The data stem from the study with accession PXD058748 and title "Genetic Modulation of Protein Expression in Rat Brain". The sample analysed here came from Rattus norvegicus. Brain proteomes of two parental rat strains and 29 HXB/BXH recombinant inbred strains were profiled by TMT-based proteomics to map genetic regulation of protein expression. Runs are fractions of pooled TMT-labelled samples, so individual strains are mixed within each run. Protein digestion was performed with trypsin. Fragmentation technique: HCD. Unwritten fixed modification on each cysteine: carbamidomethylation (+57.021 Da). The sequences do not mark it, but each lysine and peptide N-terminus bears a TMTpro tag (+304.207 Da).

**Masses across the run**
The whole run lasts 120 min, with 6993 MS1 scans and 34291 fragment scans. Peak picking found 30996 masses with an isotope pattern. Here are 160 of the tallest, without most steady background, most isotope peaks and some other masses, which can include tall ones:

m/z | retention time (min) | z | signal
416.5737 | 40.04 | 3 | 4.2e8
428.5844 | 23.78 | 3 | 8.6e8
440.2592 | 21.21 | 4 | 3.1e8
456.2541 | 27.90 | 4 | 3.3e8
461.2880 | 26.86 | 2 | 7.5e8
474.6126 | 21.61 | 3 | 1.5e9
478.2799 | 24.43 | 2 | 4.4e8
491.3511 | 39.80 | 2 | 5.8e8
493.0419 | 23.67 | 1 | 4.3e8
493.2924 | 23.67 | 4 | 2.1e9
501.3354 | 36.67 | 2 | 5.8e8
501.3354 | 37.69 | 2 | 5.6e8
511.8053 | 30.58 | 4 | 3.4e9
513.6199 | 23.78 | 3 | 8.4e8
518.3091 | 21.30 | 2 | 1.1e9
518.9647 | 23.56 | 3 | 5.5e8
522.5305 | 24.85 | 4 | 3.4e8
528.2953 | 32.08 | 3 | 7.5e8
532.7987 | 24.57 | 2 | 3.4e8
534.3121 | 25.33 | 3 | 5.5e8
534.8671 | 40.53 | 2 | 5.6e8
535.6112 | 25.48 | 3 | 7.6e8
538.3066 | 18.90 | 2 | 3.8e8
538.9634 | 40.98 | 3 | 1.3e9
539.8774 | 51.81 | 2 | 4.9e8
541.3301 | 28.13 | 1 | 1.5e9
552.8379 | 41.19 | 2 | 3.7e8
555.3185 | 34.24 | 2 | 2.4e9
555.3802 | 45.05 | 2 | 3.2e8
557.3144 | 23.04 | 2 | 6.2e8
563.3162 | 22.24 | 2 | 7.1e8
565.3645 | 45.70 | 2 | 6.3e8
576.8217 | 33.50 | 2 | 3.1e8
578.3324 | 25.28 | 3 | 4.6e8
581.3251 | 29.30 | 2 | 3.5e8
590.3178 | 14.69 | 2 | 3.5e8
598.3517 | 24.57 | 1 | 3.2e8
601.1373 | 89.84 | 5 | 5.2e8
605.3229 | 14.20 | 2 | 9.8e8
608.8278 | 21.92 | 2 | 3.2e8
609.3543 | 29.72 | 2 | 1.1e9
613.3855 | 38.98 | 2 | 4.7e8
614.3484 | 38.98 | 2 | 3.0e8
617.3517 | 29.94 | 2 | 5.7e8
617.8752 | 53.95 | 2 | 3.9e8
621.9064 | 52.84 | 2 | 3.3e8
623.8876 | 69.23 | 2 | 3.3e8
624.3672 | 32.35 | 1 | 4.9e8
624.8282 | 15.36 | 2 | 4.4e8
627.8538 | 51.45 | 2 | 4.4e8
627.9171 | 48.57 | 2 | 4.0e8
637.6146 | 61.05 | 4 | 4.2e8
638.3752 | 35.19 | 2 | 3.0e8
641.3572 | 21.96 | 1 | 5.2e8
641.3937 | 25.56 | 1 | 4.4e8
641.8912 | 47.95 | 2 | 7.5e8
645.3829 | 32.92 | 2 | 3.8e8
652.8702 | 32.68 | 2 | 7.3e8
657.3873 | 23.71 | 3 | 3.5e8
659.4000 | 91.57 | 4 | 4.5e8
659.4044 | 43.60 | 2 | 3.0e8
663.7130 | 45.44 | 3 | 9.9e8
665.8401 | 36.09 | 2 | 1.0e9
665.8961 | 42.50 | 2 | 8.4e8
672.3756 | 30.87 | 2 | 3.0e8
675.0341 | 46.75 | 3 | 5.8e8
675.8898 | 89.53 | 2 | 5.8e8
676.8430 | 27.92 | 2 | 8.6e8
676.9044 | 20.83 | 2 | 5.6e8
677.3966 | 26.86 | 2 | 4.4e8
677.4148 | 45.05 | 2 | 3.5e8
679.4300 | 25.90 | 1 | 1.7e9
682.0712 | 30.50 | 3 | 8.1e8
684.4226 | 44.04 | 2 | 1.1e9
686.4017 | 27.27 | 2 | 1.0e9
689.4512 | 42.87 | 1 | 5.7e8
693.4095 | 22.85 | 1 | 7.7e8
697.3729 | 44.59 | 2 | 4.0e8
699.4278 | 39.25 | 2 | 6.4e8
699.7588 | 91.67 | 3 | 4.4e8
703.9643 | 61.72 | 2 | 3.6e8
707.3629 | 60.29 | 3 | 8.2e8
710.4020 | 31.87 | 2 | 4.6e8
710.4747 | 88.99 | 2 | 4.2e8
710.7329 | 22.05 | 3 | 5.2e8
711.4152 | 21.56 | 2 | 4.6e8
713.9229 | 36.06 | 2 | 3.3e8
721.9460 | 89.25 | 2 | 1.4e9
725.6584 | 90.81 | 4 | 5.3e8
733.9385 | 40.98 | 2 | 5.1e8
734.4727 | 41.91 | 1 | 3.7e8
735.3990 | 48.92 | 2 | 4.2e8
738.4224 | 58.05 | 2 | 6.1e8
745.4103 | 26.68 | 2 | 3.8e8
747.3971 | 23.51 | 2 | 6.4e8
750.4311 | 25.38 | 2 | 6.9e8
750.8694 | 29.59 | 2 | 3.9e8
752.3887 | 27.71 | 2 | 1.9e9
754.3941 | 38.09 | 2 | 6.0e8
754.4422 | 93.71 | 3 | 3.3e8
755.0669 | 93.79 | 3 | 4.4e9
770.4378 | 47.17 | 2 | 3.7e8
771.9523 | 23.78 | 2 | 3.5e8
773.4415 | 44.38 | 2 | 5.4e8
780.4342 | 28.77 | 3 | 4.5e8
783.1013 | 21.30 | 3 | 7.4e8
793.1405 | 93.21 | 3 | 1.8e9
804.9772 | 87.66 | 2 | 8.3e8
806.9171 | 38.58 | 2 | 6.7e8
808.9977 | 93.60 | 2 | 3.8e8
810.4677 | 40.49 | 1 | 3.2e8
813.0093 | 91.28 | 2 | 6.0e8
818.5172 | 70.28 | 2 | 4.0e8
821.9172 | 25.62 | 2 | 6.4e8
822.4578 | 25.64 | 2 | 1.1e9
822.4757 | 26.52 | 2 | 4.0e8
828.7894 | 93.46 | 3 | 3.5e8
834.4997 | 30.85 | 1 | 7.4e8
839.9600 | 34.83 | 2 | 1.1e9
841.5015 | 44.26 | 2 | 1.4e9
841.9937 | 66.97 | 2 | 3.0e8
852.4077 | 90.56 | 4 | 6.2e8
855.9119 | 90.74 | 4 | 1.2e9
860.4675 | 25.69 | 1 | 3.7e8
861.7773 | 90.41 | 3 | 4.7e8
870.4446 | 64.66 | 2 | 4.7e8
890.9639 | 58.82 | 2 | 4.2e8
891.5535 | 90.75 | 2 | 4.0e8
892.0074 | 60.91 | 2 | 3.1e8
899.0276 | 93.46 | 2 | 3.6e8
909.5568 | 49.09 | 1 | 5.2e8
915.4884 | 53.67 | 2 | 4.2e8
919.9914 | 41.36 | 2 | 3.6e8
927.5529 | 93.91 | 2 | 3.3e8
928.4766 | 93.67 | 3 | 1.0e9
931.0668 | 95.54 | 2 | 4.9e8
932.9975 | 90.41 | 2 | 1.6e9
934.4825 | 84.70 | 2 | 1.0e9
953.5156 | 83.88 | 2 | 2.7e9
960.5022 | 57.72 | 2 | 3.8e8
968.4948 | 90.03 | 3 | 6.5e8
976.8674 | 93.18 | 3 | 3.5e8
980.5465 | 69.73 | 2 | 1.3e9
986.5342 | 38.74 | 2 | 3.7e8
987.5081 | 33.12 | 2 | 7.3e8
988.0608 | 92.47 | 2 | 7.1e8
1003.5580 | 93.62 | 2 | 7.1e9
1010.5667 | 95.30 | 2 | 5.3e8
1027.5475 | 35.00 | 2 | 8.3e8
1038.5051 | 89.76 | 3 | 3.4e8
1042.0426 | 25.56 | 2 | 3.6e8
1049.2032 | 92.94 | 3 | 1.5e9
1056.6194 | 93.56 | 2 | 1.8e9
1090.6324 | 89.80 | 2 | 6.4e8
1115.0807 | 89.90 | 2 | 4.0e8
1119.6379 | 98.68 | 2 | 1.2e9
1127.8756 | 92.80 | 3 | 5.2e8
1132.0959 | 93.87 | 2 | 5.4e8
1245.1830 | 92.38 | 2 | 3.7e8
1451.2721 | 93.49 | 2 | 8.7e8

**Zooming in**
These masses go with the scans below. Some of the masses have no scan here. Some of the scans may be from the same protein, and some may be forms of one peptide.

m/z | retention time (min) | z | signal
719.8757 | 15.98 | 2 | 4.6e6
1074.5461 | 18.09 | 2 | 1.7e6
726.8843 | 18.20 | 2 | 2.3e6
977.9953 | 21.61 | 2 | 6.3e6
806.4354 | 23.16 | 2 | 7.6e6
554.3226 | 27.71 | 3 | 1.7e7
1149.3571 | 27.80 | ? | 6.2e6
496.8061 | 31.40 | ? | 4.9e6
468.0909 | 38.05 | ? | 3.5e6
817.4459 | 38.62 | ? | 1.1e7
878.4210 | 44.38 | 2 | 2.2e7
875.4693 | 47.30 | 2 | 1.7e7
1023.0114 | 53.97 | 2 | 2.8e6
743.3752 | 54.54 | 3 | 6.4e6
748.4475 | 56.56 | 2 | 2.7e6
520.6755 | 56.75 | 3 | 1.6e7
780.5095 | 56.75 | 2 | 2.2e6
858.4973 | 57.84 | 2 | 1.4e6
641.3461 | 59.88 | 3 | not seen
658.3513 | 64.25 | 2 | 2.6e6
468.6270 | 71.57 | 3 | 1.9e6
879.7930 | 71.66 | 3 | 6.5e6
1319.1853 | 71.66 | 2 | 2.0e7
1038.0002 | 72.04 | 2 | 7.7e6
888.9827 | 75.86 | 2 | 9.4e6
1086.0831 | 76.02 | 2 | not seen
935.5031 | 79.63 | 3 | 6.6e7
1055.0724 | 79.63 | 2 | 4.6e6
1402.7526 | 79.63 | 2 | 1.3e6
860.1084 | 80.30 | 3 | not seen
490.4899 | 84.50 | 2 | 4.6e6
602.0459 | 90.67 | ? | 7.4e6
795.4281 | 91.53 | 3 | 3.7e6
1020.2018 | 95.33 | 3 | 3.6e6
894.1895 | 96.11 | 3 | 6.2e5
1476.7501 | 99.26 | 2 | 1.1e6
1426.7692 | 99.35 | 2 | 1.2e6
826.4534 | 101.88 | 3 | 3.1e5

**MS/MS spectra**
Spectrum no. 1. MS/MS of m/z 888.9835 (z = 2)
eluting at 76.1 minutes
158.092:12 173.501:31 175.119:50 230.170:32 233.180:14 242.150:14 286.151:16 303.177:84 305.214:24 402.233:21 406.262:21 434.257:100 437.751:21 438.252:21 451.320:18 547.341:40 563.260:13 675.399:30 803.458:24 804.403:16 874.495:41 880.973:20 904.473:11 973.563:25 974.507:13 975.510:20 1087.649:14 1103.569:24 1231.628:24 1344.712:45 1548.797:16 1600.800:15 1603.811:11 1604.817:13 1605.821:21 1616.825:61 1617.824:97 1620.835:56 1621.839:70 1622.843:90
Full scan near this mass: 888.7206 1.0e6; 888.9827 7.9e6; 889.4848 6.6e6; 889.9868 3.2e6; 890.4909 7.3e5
Assigned peaks:
158.092: y1-NH3
175.119: y1
286.151: y2-NH3
303.177: y2
305.214: intact tag
406.262: a1
434.257: b1
547.341: b2
563.260: y4
675.399: b3
803.458: b4
804.403: y6
874.495: b5
973.563: b6
974.507: y8
Potential peptides:
1) ELQQAVLQMEQR (99%)

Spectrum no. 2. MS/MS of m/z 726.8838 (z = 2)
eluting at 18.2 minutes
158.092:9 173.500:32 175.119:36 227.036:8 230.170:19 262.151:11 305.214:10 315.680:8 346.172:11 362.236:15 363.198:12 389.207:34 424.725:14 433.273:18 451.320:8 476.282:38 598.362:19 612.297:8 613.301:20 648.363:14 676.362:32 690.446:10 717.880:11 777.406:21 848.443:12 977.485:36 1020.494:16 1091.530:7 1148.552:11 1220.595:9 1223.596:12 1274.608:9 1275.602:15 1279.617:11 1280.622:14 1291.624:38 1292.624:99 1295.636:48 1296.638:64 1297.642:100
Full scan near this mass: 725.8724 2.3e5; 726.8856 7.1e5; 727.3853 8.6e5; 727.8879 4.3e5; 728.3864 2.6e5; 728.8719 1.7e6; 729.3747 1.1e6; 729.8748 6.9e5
Assigned peaks:
158.092: y1-NH3
175.119: y1
262.151: y2
305.214: intact tag
346.172: y3-NH3
362.236: b1
363.198: y3
433.273: b2
476.282: y4
648.363: b4
676.362: y6
717.880: precursor-H2O++
777.406: b5
848.443: b6
977.485: b7
1020.494: y9
1091.530: y10
Potential peptides:
1) GASQEAEITSR (99%)

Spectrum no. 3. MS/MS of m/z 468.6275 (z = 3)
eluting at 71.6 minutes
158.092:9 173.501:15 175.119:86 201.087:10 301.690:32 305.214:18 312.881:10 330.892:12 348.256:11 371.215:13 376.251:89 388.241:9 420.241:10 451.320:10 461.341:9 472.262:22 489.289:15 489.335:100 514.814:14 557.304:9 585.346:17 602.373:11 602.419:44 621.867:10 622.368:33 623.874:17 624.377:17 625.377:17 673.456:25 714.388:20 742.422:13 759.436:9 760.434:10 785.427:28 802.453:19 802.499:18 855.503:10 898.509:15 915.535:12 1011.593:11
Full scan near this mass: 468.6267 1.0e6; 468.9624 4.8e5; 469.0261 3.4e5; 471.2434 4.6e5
Assigned peaks:
158.092: y1-NH3
175.119: y1
201.087: AE internal
301.690: y5++
305.214: intact tag
348.256: a1
371.215: y3-NH3
376.251: b1
388.241: y3
461.341: a2
472.262: y4-NH3
489.289: y4
489.335: b2
514.814: y9++
585.346: y5-NH3
602.373: y5
602.419: b3
673.456: b4
714.388: y6-NH3
785.427: y7-NH3
802.453: y7
802.499: b5
898.509: y8-NH3
915.535: y8
1011.593: y9-NH3
Potential peptides:
1) AILAELTGRR (99%)

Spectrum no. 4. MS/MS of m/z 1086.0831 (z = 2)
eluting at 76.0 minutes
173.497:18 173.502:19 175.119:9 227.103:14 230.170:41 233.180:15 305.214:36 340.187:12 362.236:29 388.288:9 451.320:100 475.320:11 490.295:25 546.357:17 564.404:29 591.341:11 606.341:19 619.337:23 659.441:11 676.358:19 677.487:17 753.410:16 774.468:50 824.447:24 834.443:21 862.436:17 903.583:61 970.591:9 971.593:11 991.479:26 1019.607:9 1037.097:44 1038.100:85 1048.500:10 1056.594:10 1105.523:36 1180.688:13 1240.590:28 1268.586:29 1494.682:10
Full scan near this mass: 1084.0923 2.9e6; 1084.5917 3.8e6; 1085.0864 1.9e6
Assigned peaks:
227.103: PE internal
305.214: intact tag
340.187: PEI internal
362.236: b1
451.320: y1
490.295: b2
564.404: y2
591.341: a3
619.337: b3
676.358: b4
677.487: y3
834.443: a5
862.436: b5
903.583: y5
991.479: b6
1048.500: b7
1105.523: b8
1180.688: y8
1240.590: a9
1268.586: b9
1494.682: b11
Potential peptides:
1) GQEGWEGGYPEIIK (99%)

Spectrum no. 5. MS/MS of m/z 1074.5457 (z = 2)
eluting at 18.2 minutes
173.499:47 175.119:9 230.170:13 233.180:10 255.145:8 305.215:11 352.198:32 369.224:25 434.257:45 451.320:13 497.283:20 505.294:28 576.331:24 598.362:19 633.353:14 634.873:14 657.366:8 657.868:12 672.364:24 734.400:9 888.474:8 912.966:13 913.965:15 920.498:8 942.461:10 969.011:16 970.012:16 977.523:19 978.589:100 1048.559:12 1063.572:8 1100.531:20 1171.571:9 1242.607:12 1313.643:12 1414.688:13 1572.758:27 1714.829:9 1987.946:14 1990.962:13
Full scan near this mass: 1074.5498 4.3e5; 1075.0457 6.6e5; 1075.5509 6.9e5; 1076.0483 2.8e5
Assigned peaks:
175.119: y1
255.145: y2-NH3
305.215: intact tag
352.198: y3-NH3
369.224: y3
434.257: b1
497.283: y4
505.294: b2
576.331: b3
633.353: b4
734.400: b5
888.474: b7-H2O
942.461: y9
977.523: b8
1048.559: b9
1100.531: y11
1171.571: y12
1242.607: y13
1313.643: y14
1414.688: y15
1572.758: y17
1714.829: y19
Potential peptides:
1) EAAGTTAAAGTGGTTEQPPR (99%)

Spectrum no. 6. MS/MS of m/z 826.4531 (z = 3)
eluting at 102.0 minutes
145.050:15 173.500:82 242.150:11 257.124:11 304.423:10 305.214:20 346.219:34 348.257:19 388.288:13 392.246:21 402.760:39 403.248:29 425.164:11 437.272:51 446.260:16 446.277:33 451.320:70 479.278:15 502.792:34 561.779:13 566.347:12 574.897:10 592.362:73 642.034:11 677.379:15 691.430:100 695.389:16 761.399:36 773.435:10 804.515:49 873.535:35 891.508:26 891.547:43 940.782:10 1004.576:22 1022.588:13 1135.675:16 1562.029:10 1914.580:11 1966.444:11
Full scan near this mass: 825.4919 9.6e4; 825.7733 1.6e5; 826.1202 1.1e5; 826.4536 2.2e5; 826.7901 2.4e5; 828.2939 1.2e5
Assigned peaks:
242.150: LQ internal
257.124: QQ internal
305.214: intact tag
392.246: b1
451.320: y1
479.278: b2
566.347: y2
592.362: b3
677.379: y3-H2O
691.430: b4
695.389: y3
804.515: b5
873.535: b6-H2O
891.508: y5-CH4SO
891.547: b6
1004.576: b7-H2O
1022.588: b7
1135.675: b8
Potential peptides:
1) SSLVLSMLQQMLM[Oxidation]EDK (50%)
2) SSLVLSMLQQM[Oxidation]LMEDK (40%)

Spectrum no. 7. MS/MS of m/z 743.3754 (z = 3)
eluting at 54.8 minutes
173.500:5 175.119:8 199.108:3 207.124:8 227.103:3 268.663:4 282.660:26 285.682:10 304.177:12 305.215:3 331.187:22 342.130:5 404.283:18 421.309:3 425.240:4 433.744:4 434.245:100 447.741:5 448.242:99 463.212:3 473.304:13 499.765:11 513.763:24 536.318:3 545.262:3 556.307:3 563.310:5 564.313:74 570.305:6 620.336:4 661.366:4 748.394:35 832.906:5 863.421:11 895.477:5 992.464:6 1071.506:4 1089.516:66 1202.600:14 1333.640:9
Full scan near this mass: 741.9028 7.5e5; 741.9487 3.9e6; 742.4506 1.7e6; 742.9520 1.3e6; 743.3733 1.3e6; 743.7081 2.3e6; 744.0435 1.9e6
Assigned peaks:
175.119: y1
199.108: PE-CO internal
227.103: PE internal
305.215: intact tag
342.130: PED internal
404.283: b1
448.242: b5++
463.212: PPHM internal
513.763: b6++
536.318: a2
545.262: y11++
564.313: b2
570.305: b7++
620.336: y6
661.366: b3
748.394: y8
832.906: y16++
863.421: y9
895.477: b5
992.464: y10
1071.506: y11-H2O
1089.516: y11
1202.600: y12
1333.640: y13
Potential peptides:
1) VCPPHMLPEDGASLSSAR (99%)

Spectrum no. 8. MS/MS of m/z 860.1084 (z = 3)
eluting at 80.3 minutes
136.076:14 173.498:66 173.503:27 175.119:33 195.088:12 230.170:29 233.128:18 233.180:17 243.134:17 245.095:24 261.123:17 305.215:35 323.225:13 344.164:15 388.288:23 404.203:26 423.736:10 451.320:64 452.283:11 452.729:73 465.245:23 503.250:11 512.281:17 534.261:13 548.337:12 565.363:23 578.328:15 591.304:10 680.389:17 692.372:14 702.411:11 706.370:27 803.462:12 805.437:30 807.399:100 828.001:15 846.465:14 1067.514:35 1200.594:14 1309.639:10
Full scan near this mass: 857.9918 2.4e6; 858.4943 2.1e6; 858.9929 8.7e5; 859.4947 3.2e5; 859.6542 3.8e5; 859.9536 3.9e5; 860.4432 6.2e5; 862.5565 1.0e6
Assigned peaks:
136.076: Y immonium
305.215: intact tag
451.320: y1
465.245: b1
503.250: PYLE internal
548.337: y2-NH3
565.363: y2
578.328: b2
680.389: y3
692.372: b3
807.399: b4
1067.514: b6
1309.639: b8
Potential peptides:
1) CINDPYLEVLETM[Oxidation]DNK (99%)

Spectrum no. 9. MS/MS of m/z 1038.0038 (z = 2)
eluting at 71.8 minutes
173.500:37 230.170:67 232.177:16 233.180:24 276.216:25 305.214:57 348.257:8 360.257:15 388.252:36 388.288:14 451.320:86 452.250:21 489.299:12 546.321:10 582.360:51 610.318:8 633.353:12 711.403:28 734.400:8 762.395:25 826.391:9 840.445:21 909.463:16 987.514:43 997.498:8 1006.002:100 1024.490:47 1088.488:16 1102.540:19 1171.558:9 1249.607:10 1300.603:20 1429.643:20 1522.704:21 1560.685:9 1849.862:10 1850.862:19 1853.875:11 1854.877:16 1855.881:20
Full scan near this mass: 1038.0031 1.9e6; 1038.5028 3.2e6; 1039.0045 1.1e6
Assigned peaks:
305.214: intact tag
451.320: y1
452.250: b1
489.299: b2-CH4SO
546.321: b3-CH4SO
582.360: y2
610.318: b3
633.353: b4-CH4SO
711.403: y3
762.395: b5-CH4SO
826.391: b5
840.445: y4
909.463: b6-CH4SO
987.514: y5
1006.002: precursor-CH4SO++
1024.490: b7-CH4SO
1088.488: b7
1102.540: y6
1171.558: b8-CH4SO
1249.607: y7
1300.603: b9-CH4SO
1429.643: b10-CH4SO
1522.704: y10
1560.685: b11-CH4SO
Potential peptides:
1) M[Oxidation]TGSEFDFEEMK (99%)

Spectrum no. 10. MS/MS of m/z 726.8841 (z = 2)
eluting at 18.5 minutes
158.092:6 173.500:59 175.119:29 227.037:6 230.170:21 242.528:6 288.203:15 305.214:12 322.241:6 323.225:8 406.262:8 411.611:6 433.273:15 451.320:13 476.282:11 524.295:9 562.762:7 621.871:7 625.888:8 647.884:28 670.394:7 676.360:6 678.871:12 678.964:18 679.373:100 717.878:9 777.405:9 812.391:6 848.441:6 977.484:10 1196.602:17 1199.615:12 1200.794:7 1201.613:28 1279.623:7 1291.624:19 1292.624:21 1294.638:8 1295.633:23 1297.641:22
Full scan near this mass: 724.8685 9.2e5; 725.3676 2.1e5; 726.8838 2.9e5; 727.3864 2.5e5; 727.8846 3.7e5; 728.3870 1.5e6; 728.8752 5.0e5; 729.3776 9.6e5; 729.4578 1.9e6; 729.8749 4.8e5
Same precursor as scan 2 and at about the same time. Shared peaks include that scan's b2, b5, b6, b7, y1, y4 and y6.
Assigned peaks:
158.092: y1-NH3
175.119: y1
305.214: intact tag
433.273: b2
476.282: y4
676.360: y6
717.878: precursor-H2O++
777.405: b5
848.441: b6
977.484: b7
Potential peptides:
1) GASQEAEITSR (99%)

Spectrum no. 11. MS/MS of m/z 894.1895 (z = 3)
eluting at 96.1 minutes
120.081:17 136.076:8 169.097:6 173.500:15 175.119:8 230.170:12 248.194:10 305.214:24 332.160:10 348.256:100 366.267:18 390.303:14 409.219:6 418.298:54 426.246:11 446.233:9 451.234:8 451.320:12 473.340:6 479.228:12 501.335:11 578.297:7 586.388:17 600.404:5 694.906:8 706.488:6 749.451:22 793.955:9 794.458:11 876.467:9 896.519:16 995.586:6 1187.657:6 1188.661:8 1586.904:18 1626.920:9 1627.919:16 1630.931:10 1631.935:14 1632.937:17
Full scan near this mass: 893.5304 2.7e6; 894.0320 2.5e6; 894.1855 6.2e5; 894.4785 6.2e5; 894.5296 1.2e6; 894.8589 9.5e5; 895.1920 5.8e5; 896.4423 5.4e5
Assigned peaks:
120.081: F immonium
136.076: Y immonium
175.119: y1
305.214: intact tag
332.160: PAY internal
390.303: a1
418.298: b1
479.228: PAYF internal
578.297: PAYFV internal
586.388: b3
694.906: y9++
706.488: y3
749.451: b4
793.955: y11++
794.458: y11++ isotope
896.519: b5
995.586: b6
1586.904: y11
Potential peptides:
1) LPAYFVVPTPLLEDDVKR (99%)

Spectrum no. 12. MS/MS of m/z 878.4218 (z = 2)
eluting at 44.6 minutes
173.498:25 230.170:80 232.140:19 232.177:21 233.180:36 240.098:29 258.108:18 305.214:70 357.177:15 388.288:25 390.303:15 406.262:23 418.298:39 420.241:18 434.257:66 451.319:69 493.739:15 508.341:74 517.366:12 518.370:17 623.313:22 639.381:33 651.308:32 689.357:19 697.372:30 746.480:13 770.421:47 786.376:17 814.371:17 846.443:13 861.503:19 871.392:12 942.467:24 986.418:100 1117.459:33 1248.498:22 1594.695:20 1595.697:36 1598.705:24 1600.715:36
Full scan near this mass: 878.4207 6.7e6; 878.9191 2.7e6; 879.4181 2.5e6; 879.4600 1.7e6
Assigned peaks:
305.214: intact tag
406.262: a1
434.257: b1
451.319: y1
508.341: y2
623.313: a3
639.381: y3
651.308: b3
770.421: y4
786.376: a4
814.371: b4
871.392: b5
942.467: y6
986.418: b6
1117.459: b7
1248.498: b8
Potential peptides:
1) EGCYGDMMGK (99%)

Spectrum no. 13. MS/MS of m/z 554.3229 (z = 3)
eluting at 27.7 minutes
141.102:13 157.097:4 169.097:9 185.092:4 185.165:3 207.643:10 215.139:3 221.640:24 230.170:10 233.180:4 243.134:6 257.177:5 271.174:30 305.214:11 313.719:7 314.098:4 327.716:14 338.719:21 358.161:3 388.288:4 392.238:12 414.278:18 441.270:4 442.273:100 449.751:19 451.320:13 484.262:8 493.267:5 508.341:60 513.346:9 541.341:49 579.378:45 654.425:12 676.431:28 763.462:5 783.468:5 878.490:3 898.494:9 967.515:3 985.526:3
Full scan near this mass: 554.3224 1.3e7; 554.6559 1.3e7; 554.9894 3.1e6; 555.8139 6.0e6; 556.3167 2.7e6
Assigned peaks:
141.102: PA-CO internal
157.097: SP-CO internal
169.097: PA internal
185.092: SP internal
215.139: LE-CO internal
221.640: b1++
243.134: LE internal
271.174: b2++
305.214: intact tag
327.716: b3++
338.719: y4++
358.161: LED internal
392.238: b4++
414.278: a1
442.273: b1
449.751: b5++
451.320: y1
484.262: b6-H2O++
493.267: b6++
508.341: y2
513.346: a2
541.341: b2
579.378: y3
654.425: b3
676.431: y4
763.462: y5
783.468: b4
878.490: y6
898.494: b5
967.515: b6-H2O
985.526: b6
Potential peptides:
1) HVLEDSPAGK (99%)

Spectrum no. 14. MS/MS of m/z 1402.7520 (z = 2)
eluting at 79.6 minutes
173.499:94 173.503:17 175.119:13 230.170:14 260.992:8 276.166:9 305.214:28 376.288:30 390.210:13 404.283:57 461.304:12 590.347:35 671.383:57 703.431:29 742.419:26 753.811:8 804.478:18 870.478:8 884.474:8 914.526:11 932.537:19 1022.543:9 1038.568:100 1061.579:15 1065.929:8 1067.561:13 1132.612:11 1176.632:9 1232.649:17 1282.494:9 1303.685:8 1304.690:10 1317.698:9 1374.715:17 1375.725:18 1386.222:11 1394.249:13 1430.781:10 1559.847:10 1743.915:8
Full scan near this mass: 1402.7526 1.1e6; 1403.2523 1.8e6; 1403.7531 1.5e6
Assigned peaks:
175.119: y1
276.166: y2
305.214: intact tag
376.288: a1
390.210: y3
404.283: b1
461.304: b2
590.347: b3
671.383: y6
703.431: b4
742.419: y7
804.478: b5
870.478: y8
914.526: b6-H2O
932.537: b6
1038.568: y10
1061.579: b7
1067.561: b19++
1132.612: b8
1232.649: y12
1303.685: y13
1304.690: y13 isotope
1317.698: b10
1374.715: y14
1375.725: y14 isotope
1394.249: precursor-NH3++
1430.781: b11
1743.915: y18
Potential peptides:
1) VGELTQEANALAAGHPAQAPAINTR (99%)

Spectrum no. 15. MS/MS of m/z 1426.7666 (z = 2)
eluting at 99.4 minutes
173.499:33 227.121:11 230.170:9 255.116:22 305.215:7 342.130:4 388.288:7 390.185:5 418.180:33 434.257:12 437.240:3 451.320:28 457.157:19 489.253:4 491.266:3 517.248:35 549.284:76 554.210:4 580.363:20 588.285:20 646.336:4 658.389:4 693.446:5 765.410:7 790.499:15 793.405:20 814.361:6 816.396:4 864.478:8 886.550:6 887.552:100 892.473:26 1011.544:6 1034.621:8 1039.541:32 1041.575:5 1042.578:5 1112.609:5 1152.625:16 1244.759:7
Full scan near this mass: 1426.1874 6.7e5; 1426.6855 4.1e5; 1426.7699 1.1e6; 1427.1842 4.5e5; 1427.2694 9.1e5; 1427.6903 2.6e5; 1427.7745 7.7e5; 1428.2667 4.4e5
Assigned peaks:
305.215: intact tag
342.130: PED internal
434.257: b1
437.240: PPIE internal
451.320: y1
457.157: PEDD internal
491.266: PFVF internal
549.284: b2
554.210: PEDDP internal
580.363: y2
646.336: b3
693.446: y3
765.410: a4
790.499: y4
793.405: b4
864.478: a5
887.552: y5
892.473: b5
1011.544: a6
1034.621: y6
1039.541: b6
1152.625: b7
1244.759: y8
Potential peptides:
1) EDPFVFIPEDDPLFPPIEK (99%)

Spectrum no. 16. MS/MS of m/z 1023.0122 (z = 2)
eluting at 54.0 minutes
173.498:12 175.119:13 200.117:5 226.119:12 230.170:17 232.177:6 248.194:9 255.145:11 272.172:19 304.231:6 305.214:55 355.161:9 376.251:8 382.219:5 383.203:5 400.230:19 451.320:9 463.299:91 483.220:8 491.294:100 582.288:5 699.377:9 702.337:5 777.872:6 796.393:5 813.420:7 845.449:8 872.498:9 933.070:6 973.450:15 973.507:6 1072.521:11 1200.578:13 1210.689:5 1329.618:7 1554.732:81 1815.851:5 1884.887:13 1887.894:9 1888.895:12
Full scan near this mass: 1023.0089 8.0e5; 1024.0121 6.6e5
Assigned peaks:
175.119: y1
226.119: PQ internal
255.145: y2-NH3
272.172: y2
305.214: intact tag
355.161: PQE internal
382.219: y3-H2O
383.203: y3-NH3
400.230: y3
463.299: a1
483.220: PQEQ internal
491.294: b1
582.288: PQEQV internal
699.377: y6
777.872: y13++
796.393: y7-NH3
813.420: y7
845.449: b4
973.450: y8
973.507: b5
1072.521: y9
1200.578: y10
1329.618: y11
1554.732: y13
Potential peptides:
1) WPQEQVCNGLEQPR (99%)

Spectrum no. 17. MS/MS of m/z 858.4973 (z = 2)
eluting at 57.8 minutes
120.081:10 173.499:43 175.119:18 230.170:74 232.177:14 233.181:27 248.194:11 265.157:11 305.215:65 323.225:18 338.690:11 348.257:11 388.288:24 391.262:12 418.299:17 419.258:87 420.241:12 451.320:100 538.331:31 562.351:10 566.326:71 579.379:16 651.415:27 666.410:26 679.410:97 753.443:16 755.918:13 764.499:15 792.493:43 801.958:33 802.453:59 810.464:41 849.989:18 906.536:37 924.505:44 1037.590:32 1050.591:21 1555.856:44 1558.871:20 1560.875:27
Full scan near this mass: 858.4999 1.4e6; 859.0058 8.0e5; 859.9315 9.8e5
Assigned peaks:
120.081: F immonium
305.215: intact tag
391.262: a1
419.258: b1
451.320: y1
538.331: a2
562.351: y2-NH3
566.326: b2
579.379: y2
651.415: a3
666.410: y3
679.410: b3
753.443: y4
764.499: a4
792.493: b4
810.464: y5
849.989: precursor-NH3++
906.536: b5
924.505: y6
1037.590: y7
1050.591: b7
Potential peptides:
1) NFLLNGSSQK (99%)

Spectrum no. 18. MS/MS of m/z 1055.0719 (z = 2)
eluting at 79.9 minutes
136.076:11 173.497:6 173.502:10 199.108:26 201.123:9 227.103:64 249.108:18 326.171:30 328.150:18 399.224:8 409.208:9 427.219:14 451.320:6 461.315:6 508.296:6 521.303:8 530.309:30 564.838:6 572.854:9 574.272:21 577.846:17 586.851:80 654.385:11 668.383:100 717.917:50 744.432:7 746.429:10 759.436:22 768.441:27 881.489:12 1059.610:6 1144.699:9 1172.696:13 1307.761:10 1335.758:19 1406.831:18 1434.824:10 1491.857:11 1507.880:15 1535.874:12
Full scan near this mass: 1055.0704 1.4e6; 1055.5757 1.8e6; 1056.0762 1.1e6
Assigned peaks:
136.076: Y immonium
199.108: TP internal
201.123: VT internal
227.103: PE internal
249.108: y2
326.171: PEV internal
328.150: PET internal
427.219: VTPE internal
461.315: b1
574.272: y5
577.846: b8-H2O++
586.851: b8++
668.383: b9++
717.917: b10++
744.432: b4
759.436: b11-H2O++
768.441: b11++
881.489: b13++
1059.610: b7
1144.699: a8
1172.696: b8
1307.761: a9
1335.758: b9
1406.831: a10
1434.824: b10
1507.880: a11
1535.874: b11
Potential peptides:
1) RGPETLTLYVTPEVTE (99%)

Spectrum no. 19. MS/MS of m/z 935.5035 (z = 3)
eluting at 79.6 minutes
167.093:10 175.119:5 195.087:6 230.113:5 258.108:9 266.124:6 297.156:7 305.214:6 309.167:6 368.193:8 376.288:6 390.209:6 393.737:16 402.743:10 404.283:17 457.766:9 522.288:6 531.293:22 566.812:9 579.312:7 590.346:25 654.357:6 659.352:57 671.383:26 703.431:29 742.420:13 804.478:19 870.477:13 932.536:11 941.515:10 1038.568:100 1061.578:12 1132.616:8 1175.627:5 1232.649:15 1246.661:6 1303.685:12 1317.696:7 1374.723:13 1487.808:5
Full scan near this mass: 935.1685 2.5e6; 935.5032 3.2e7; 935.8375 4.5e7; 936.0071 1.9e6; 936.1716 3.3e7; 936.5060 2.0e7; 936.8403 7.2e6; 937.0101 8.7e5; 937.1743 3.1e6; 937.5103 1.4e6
The same neutral mass as scan 14, at another charge and at about the same time. Shared peaks include scan 14's y3, y6, y7, y8, y10, y12, y13 and y14.
Assigned peaks:
167.093: GH-CO internal
175.119: y1
195.087: GH internal
230.113: TQ internal
258.108: QE internal
266.124: AGH internal
297.156: PAQ internal
305.214: intact tag
368.193: PAQA internal
376.288: a1
390.209: y3
404.283: b1
579.312: y11-H2O++
590.346: b3
654.357: y6-NH3
671.383: y6
703.431: b4
742.420: y7
804.478: b5
870.477: y8
932.536: b6
941.515: y9
1038.568: y10
1061.578: b7
1132.616: b8
1175.627: y11
1232.649: y12
1246.661: b9
1303.685: y13
1317.696: b10
1374.723: y14
1487.808: y15
Potential peptides:
1) VGELTQEANALAAGHPAQAPAINTR (99%)

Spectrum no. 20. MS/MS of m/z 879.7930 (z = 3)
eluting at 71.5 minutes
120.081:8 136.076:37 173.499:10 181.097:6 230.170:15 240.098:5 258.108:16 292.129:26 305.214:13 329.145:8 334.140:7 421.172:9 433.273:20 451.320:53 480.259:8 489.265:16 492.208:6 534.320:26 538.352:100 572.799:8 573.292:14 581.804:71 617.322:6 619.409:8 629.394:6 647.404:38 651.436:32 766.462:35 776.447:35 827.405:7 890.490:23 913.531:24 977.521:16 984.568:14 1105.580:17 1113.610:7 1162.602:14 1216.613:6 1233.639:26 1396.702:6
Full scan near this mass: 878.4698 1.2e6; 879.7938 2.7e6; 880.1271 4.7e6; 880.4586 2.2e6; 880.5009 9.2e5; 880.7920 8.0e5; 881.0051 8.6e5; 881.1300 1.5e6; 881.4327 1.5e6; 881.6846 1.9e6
Assigned peaks:
120.081: F immonium
136.076: Y immonium
240.098: QE-H2O internal
258.108: QE internal
292.129: YQ internal
305.214: intact tag
329.145: QEA internal
334.140: AFD internal
421.172: YQE internal
433.273: b1
451.320: y1
492.208: AYQE internal
534.320: b2
538.352: y2
619.409: a3
629.394: b3-H2O
647.404: b3
651.436: y3
766.462: y4
776.447: b4
890.490: b5
913.531: y5
977.521: b6
984.568: y6
1105.580: b7
1113.610: y7
1162.602: b8
1216.613: b9-NH3
1233.639: b9
1396.702: b10
Potential peptides:
1) QTIENSQGAYQEAFDISK (99%)

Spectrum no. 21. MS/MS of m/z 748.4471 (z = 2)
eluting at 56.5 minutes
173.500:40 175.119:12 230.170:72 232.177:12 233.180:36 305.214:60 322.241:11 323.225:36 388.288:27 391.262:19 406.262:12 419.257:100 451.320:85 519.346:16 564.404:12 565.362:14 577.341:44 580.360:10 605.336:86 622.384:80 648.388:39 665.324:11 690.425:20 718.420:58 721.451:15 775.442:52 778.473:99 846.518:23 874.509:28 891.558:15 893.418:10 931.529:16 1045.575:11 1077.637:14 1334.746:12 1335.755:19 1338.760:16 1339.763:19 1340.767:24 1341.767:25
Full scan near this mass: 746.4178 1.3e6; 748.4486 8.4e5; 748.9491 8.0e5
Assigned peaks:
305.214: intact tag
391.262: a1
419.257: b1
451.320: y1
565.362: y2
577.341: a2
605.336: b2
622.384: y3
690.425: a3
718.420: b3
721.451: y4
775.442: b4
778.473: y5
846.518: a5
874.509: b5
891.558: y6
931.529: b6
1045.575: b7
1077.637: y7
Potential peptides:
1) NWIGVGNK (99%)

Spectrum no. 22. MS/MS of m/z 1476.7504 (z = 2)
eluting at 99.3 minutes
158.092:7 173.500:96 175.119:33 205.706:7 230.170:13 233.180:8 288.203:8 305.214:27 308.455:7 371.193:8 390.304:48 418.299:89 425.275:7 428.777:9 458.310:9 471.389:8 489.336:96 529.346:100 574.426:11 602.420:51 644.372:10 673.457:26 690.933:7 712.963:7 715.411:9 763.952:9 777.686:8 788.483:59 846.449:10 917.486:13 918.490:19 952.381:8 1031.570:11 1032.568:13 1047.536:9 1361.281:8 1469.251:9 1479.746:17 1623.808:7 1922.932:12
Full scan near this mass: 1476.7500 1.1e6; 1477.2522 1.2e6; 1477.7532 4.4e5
Assigned peaks:
158.092: y1-NH3
175.119: y1
288.203: y2
305.214: intact tag
371.193: ALAD internal
390.304: a1
418.299: b1
458.310: y4
489.336: b2
529.346: y5
574.426: a3
602.420: b3
644.372: y6
673.457: b4
715.411: y7
788.483: b5
846.449: y8
917.486: y9
1031.570: b8
1032.568: b8 isotope
Potential peptides:
1) LALADAGDTVEDANFVEAMADAGILR (99%)

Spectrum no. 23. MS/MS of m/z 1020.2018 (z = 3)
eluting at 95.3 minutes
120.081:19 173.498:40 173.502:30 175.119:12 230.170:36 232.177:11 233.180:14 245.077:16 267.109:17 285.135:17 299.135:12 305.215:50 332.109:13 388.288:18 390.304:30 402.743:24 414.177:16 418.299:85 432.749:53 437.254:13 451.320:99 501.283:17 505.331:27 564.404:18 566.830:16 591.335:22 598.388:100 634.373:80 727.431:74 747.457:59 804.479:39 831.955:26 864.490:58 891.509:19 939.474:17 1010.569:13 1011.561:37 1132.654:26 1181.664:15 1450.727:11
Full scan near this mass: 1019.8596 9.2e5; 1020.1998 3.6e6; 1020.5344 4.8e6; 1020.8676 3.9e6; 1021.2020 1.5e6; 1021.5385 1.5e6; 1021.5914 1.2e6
Assigned peaks:
120.081: F immonium
245.077: DE internal
267.109: HE internal
285.135: FH internal
305.215: intact tag
332.109: SDE internal
390.304: a1
414.177: FHE internal
418.299: b1
432.749: y4++
451.320: y1
505.331: b2
591.335: y7++
598.388: y2
634.373: b3
727.431: y3
747.457: b4
804.479: b5
864.490: y4
891.509: b6
1011.561: y5
1132.654: b8
1181.664: y7
Potential peptides:
1) ISELGSQLSDEAVEDGLFHEFK (99%)

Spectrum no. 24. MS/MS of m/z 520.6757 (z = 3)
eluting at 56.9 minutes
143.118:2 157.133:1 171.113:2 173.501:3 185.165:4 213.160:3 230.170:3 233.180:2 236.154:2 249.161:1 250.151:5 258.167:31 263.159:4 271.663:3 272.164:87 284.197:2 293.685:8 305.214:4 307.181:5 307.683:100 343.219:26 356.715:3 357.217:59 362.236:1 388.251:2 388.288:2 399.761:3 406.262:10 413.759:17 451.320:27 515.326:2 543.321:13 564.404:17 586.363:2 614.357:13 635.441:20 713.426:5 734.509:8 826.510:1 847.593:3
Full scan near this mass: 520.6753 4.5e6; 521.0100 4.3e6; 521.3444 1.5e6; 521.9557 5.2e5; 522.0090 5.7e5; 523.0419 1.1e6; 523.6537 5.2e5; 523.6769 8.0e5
Assigned peaks:
143.118: AV-CO internal
171.113: AV internal
185.165: VL-CO internal
213.160: VL internal
263.159: b2-H2O++
272.164: b2++
284.197: AVL internal
305.214: intact tag
307.683: b3++
357.217: b4++
406.262: b1
413.759: b5++
451.320: y1
515.326: a2
543.321: b2
564.404: y2
586.363: a3
614.357: b3
635.441: y3
713.426: b4
734.509: y4
826.510: b5
847.593: y5
Potential peptides:
1) THAVLVALK (99%)

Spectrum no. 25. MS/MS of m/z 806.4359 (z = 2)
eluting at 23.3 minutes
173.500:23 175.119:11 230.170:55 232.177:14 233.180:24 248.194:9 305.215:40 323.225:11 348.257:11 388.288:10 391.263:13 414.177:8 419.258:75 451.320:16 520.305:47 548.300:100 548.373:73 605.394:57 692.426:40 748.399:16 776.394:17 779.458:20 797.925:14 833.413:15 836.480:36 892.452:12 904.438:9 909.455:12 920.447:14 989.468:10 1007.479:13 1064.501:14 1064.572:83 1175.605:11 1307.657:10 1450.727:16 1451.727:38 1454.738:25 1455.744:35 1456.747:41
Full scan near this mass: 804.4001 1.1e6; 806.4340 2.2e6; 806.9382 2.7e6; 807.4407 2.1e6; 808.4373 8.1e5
Assigned peaks:
305.215: intact tag
391.263: a1
419.258: b1
451.320: y1
520.305: a2
548.300: b2
548.373: y2
605.394: y3
692.426: y4
748.399: a4
776.394: b4
779.458: y5
797.925: precursor-NH3++
833.413: b5
836.480: y6
892.452: a6
920.447: b6
989.468: b7-H2O
1007.479: b7
1064.501: b8
1064.572: y8
1175.605: y9-H2O
Potential peptides:
1) NEPMGSSGPK (99%)

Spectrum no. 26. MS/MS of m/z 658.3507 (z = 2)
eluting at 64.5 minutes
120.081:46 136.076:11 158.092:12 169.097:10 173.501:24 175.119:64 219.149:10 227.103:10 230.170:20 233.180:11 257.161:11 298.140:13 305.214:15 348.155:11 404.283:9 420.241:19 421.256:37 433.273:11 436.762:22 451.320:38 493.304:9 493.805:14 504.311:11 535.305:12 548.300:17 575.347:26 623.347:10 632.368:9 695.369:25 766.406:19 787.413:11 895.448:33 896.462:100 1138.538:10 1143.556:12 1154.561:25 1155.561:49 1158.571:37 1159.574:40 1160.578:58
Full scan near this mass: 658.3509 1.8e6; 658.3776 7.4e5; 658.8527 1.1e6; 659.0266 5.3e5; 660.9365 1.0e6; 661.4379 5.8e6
Assigned peaks:
120.081: F immonium
158.092: y1-NH3
175.119: y1
257.161: y2-NH3
305.214: intact tag
348.155: FAE internal
420.241: b1
421.256: y3
548.300: b3
695.369: b4
766.406: b5
895.448: b6
896.462: y8
Potential peptides:
1) DGAFAEFVR (99%)

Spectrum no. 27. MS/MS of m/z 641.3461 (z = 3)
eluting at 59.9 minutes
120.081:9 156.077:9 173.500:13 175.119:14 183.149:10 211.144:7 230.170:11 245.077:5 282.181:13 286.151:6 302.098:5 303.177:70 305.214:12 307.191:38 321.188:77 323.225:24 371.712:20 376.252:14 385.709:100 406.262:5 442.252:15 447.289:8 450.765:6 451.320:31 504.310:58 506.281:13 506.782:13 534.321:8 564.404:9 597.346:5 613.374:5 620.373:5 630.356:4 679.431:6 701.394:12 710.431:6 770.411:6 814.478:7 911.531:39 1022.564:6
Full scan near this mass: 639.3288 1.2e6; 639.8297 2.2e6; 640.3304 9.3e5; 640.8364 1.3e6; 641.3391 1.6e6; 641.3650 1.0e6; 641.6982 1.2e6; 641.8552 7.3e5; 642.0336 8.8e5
Assigned peaks:
120.081: F immonium
175.119: y1
305.214: intact tag
406.262: b1
534.321: b2
597.346: y5
710.431: y6
Potential peptides:
1) TQFEDSTVLTIAHR (90%)

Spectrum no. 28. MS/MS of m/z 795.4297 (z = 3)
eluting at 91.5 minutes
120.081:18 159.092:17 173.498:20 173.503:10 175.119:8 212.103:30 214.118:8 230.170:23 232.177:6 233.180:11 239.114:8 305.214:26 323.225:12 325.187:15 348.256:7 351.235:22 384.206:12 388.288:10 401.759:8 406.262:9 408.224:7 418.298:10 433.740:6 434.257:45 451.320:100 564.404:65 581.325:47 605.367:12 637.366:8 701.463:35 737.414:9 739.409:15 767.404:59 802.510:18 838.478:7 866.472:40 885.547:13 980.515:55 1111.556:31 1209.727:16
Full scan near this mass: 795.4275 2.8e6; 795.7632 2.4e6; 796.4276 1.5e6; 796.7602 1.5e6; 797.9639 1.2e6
Assigned peaks:
120.081: F immonium
159.092: W immonium
212.103: PN internal
214.118: VN internal
239.114: TH internal
305.214: intact tag
325.187: PNL internal
351.235: y3++
401.759: y4++
406.262: a1
434.257: b1
451.320: y1
564.404: y2
581.325: b2
605.367: y8-CH4SO++
637.366: y8++
701.463: y3
739.409: a3
767.404: b3
802.510: y4
838.478: a4
866.472: b4
885.547: y5-CH4SO
980.515: b5
1111.556: b6
1209.727: y8-CH4SO
Potential peptides:
1) EFWVNMPNLM[Oxidation]THLK (99%)

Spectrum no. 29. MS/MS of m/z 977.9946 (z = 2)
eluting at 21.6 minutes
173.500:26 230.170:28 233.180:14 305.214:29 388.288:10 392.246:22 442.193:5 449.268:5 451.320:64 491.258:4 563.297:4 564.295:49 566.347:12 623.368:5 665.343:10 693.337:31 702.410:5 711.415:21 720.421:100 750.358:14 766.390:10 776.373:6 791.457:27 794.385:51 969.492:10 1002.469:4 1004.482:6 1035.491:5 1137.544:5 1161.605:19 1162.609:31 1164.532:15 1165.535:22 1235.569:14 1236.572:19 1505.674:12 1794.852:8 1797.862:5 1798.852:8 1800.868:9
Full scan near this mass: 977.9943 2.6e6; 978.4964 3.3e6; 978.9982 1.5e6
Assigned peaks:
305.214: intact tag
392.246: b1
442.193: PGSEA internal
449.268: b2
451.320: y1
564.295: b3
566.347: y2
623.368: y3
665.343: a4
693.337: b4
702.410: y4-H2O
720.421: y4
766.390: a5
776.373: b5-H2O
791.457: y5
794.385: b5
1035.491: b8
1161.605: y9
1164.532: b9
1235.569: b10
1236.572: b10 isotope
Potential peptides:
1) SGDETPGSEAPGDK (99%)

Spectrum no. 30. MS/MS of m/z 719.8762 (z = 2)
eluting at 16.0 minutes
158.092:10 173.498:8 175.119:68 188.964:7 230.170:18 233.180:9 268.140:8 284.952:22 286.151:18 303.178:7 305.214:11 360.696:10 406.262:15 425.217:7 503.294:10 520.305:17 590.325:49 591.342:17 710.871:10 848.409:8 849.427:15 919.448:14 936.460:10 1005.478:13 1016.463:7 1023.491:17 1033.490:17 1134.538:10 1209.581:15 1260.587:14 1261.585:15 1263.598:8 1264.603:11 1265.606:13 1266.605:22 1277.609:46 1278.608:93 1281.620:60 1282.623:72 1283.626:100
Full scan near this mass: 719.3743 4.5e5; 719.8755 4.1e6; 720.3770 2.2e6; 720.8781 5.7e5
Assigned peaks:
158.092: y1-NH3
175.119: y1
286.151: y2-NH3
303.178: y2
305.214: intact tag
406.262: b1
503.294: y4
520.305: b2
590.325: y5
591.342: b3
710.871: precursor-H2O++
848.409: y7
849.427: b5
919.448: y8
936.460: b6
1005.478: b7-H2O
1016.463: y9-NH3
1023.491: b7
1033.490: y9
Potential peptides:
1) TNAEESSLQR (99%)

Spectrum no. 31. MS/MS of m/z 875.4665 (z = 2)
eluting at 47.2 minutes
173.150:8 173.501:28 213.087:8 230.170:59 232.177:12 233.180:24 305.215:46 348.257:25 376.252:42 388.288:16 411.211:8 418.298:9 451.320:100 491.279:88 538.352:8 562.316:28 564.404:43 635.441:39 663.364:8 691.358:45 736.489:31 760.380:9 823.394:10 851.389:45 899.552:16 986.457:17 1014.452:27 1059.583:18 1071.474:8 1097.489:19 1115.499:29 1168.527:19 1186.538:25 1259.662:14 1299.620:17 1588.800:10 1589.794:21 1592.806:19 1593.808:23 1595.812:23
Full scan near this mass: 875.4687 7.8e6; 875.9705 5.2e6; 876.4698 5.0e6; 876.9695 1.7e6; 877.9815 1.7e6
Assigned peaks:
305.215: intact tag
348.257: a1
376.252: b1
451.320: y1
491.279: b2
562.316: b3
564.404: y2
635.441: y3
663.364: a4
691.358: b4
736.489: y4
823.394: a5
851.389: b5
899.552: y5
986.457: a6
1014.452: b6
1059.583: y6
1097.489: b7-H2O
1115.499: b7
1168.527: b8-H2O
1186.538: b8
1259.662: y8
1299.620: b9
Potential peptides:
1) ADAECYTALK (99%)

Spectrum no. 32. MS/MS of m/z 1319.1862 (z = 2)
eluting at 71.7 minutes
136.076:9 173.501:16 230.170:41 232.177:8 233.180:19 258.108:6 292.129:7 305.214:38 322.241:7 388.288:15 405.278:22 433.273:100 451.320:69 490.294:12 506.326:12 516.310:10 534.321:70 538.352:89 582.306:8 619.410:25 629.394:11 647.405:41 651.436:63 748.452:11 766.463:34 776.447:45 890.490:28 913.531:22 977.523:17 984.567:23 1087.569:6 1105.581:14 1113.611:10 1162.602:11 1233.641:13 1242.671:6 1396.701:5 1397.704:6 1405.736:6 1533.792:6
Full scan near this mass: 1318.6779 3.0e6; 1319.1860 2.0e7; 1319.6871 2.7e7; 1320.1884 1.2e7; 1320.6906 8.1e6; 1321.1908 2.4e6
The same neutral mass as scan 20, at another charge and at about the same time. Recurring here: that scan's b10, y1, y2, y3, y4, y5, y6 and y7.
Assigned peaks:
136.076: Y immonium
258.108: QE internal
292.129: YQ internal
305.214: intact tag
405.278: a1
433.273: b1
451.320: y1
506.326: a2
516.310: b2-H2O
534.321: b2
538.352: y2
619.410: a3
629.394: b3-H2O
647.405: b3
651.436: y3
748.452: y4-H2O
766.463: y4
776.447: b4
890.490: b5
913.531: y5
977.523: b6
984.567: y6
1087.569: b7-H2O
1105.581: b7
1113.611: y7
1162.602: b8
1233.641: b9
1396.701: b10
1397.704: b10 isotope
Potential peptides:
1) QTIENSQGAYQEAFDISK (99%)

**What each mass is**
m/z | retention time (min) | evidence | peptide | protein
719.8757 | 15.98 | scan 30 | TNAEESSLQR | Dcun1d3
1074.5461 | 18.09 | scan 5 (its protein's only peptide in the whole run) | EAAGTTAAAGTGGTTEQPPR | Sart1 (rests on one peptide)
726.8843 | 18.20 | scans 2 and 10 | GASQEAEITSR | Mpdz
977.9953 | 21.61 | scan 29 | SGDETPGSEAPGDK | Hnrnpul2
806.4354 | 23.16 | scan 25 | NEPMGSSGPK | Tmem132b
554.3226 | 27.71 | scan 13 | HVLEDSPAGK | Mpdz
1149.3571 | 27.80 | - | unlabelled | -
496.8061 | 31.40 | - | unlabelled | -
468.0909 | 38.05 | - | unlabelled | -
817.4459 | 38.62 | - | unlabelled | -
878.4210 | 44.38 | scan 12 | EGCYGDMMGK | Vcan
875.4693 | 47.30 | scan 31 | ADAECYTALK | Erlin2
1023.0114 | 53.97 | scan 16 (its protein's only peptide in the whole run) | WPQEQVCNGLEQPR | Apba2 (rests on one peptide)
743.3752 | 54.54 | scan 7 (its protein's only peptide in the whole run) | VCPPHMLPEDGASLSSAR | Mff (rests on one peptide)
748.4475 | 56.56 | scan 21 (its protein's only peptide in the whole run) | NWIGVGNK | Clec2d2 (or a close relative) (rests on one peptide)
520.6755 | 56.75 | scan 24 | THAVLVALK | Psma1
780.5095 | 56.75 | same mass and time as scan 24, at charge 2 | THAVLVALK | Psma1
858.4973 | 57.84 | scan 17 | NFLLNGSSQK | Tmem132b
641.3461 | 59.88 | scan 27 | TQFEDSTVLTIAHR | Abcc1
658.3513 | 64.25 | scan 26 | DGAFAEFVR | Abcc1
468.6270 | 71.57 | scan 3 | AILAELTGRR | Pdha1
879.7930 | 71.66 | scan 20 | QTIENSQGAYQEAFDISK | Ywhaq
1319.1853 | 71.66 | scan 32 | QTIENSQGAYQEAFDISK | Ywhaq
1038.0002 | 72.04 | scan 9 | M[Oxidation]TGSEFDFEEMK | Gdi2
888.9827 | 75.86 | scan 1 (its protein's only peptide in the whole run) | ELQQAVLQMEQR | Nucb1 (rests on one peptide)
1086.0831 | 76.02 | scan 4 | GQEGWEGGYPEIIK | Nsun2
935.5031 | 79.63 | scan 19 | VGELTQEANALAAGHPAQAPAINTR | Sptbn2
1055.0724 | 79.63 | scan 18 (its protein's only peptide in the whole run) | RGPETLTLYVTPEVTE | Htra2 (rests on one peptide)
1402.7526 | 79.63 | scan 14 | VGELTQEANALAAGHPAQAPAINTR | Sptbn2
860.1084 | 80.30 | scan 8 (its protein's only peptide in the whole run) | CINDPYLEVLETM[Oxidation]DNK | Clcn6 (rests on one peptide)
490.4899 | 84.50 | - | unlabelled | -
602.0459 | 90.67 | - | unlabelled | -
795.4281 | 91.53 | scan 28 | EFWVNMPNLM[Oxidation]THLK | Sgip1
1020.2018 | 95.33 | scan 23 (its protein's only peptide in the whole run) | ISELGSQLSDEAVEDGLFHEFK | Rbm15 (rests on one peptide)
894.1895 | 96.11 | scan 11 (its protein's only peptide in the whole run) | LPAYFVVPTPLLEDDVKR | Mtmr12 (rests on one peptide)
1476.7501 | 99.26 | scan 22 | LALADAGDTVEDANFVEAMADAGILR | Lars1
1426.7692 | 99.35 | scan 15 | EDPFVFIPEDDPLFPPIEK | Nsun2
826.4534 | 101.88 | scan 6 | SSLVLSMLQQMLM[Oxidation]EDK (site uncertain) | Relch

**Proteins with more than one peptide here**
- Scans 2, 10 and 13: 2 peptides of Multiple PDZ domain protein (Mpdz, O55164). These scans cover residues 463-473 and 1176-1185 of its 2054 residues.
- Scans 4 and 15: 2 peptides of tRNA (cytosine(34)-C(5))-methyltransferase (Nsun2, D4A3S8). These scans cover residues 55-68 and 541-559 of its 782 residues.
- Scans 17 and 25: 2 peptides of Transmembrane protein 132B (Tmem132b, A0A0G2K3D9). These scans cover residues 982-991 and 1011-1020 of its 1078 residues.
- Scans 26 and 27: 2 peptides of Multidrug resistance-associated protein 1 (Abcc1, Q8CG09). These scans cover residues 860-868 and 1475-1488 of its 1532 residues.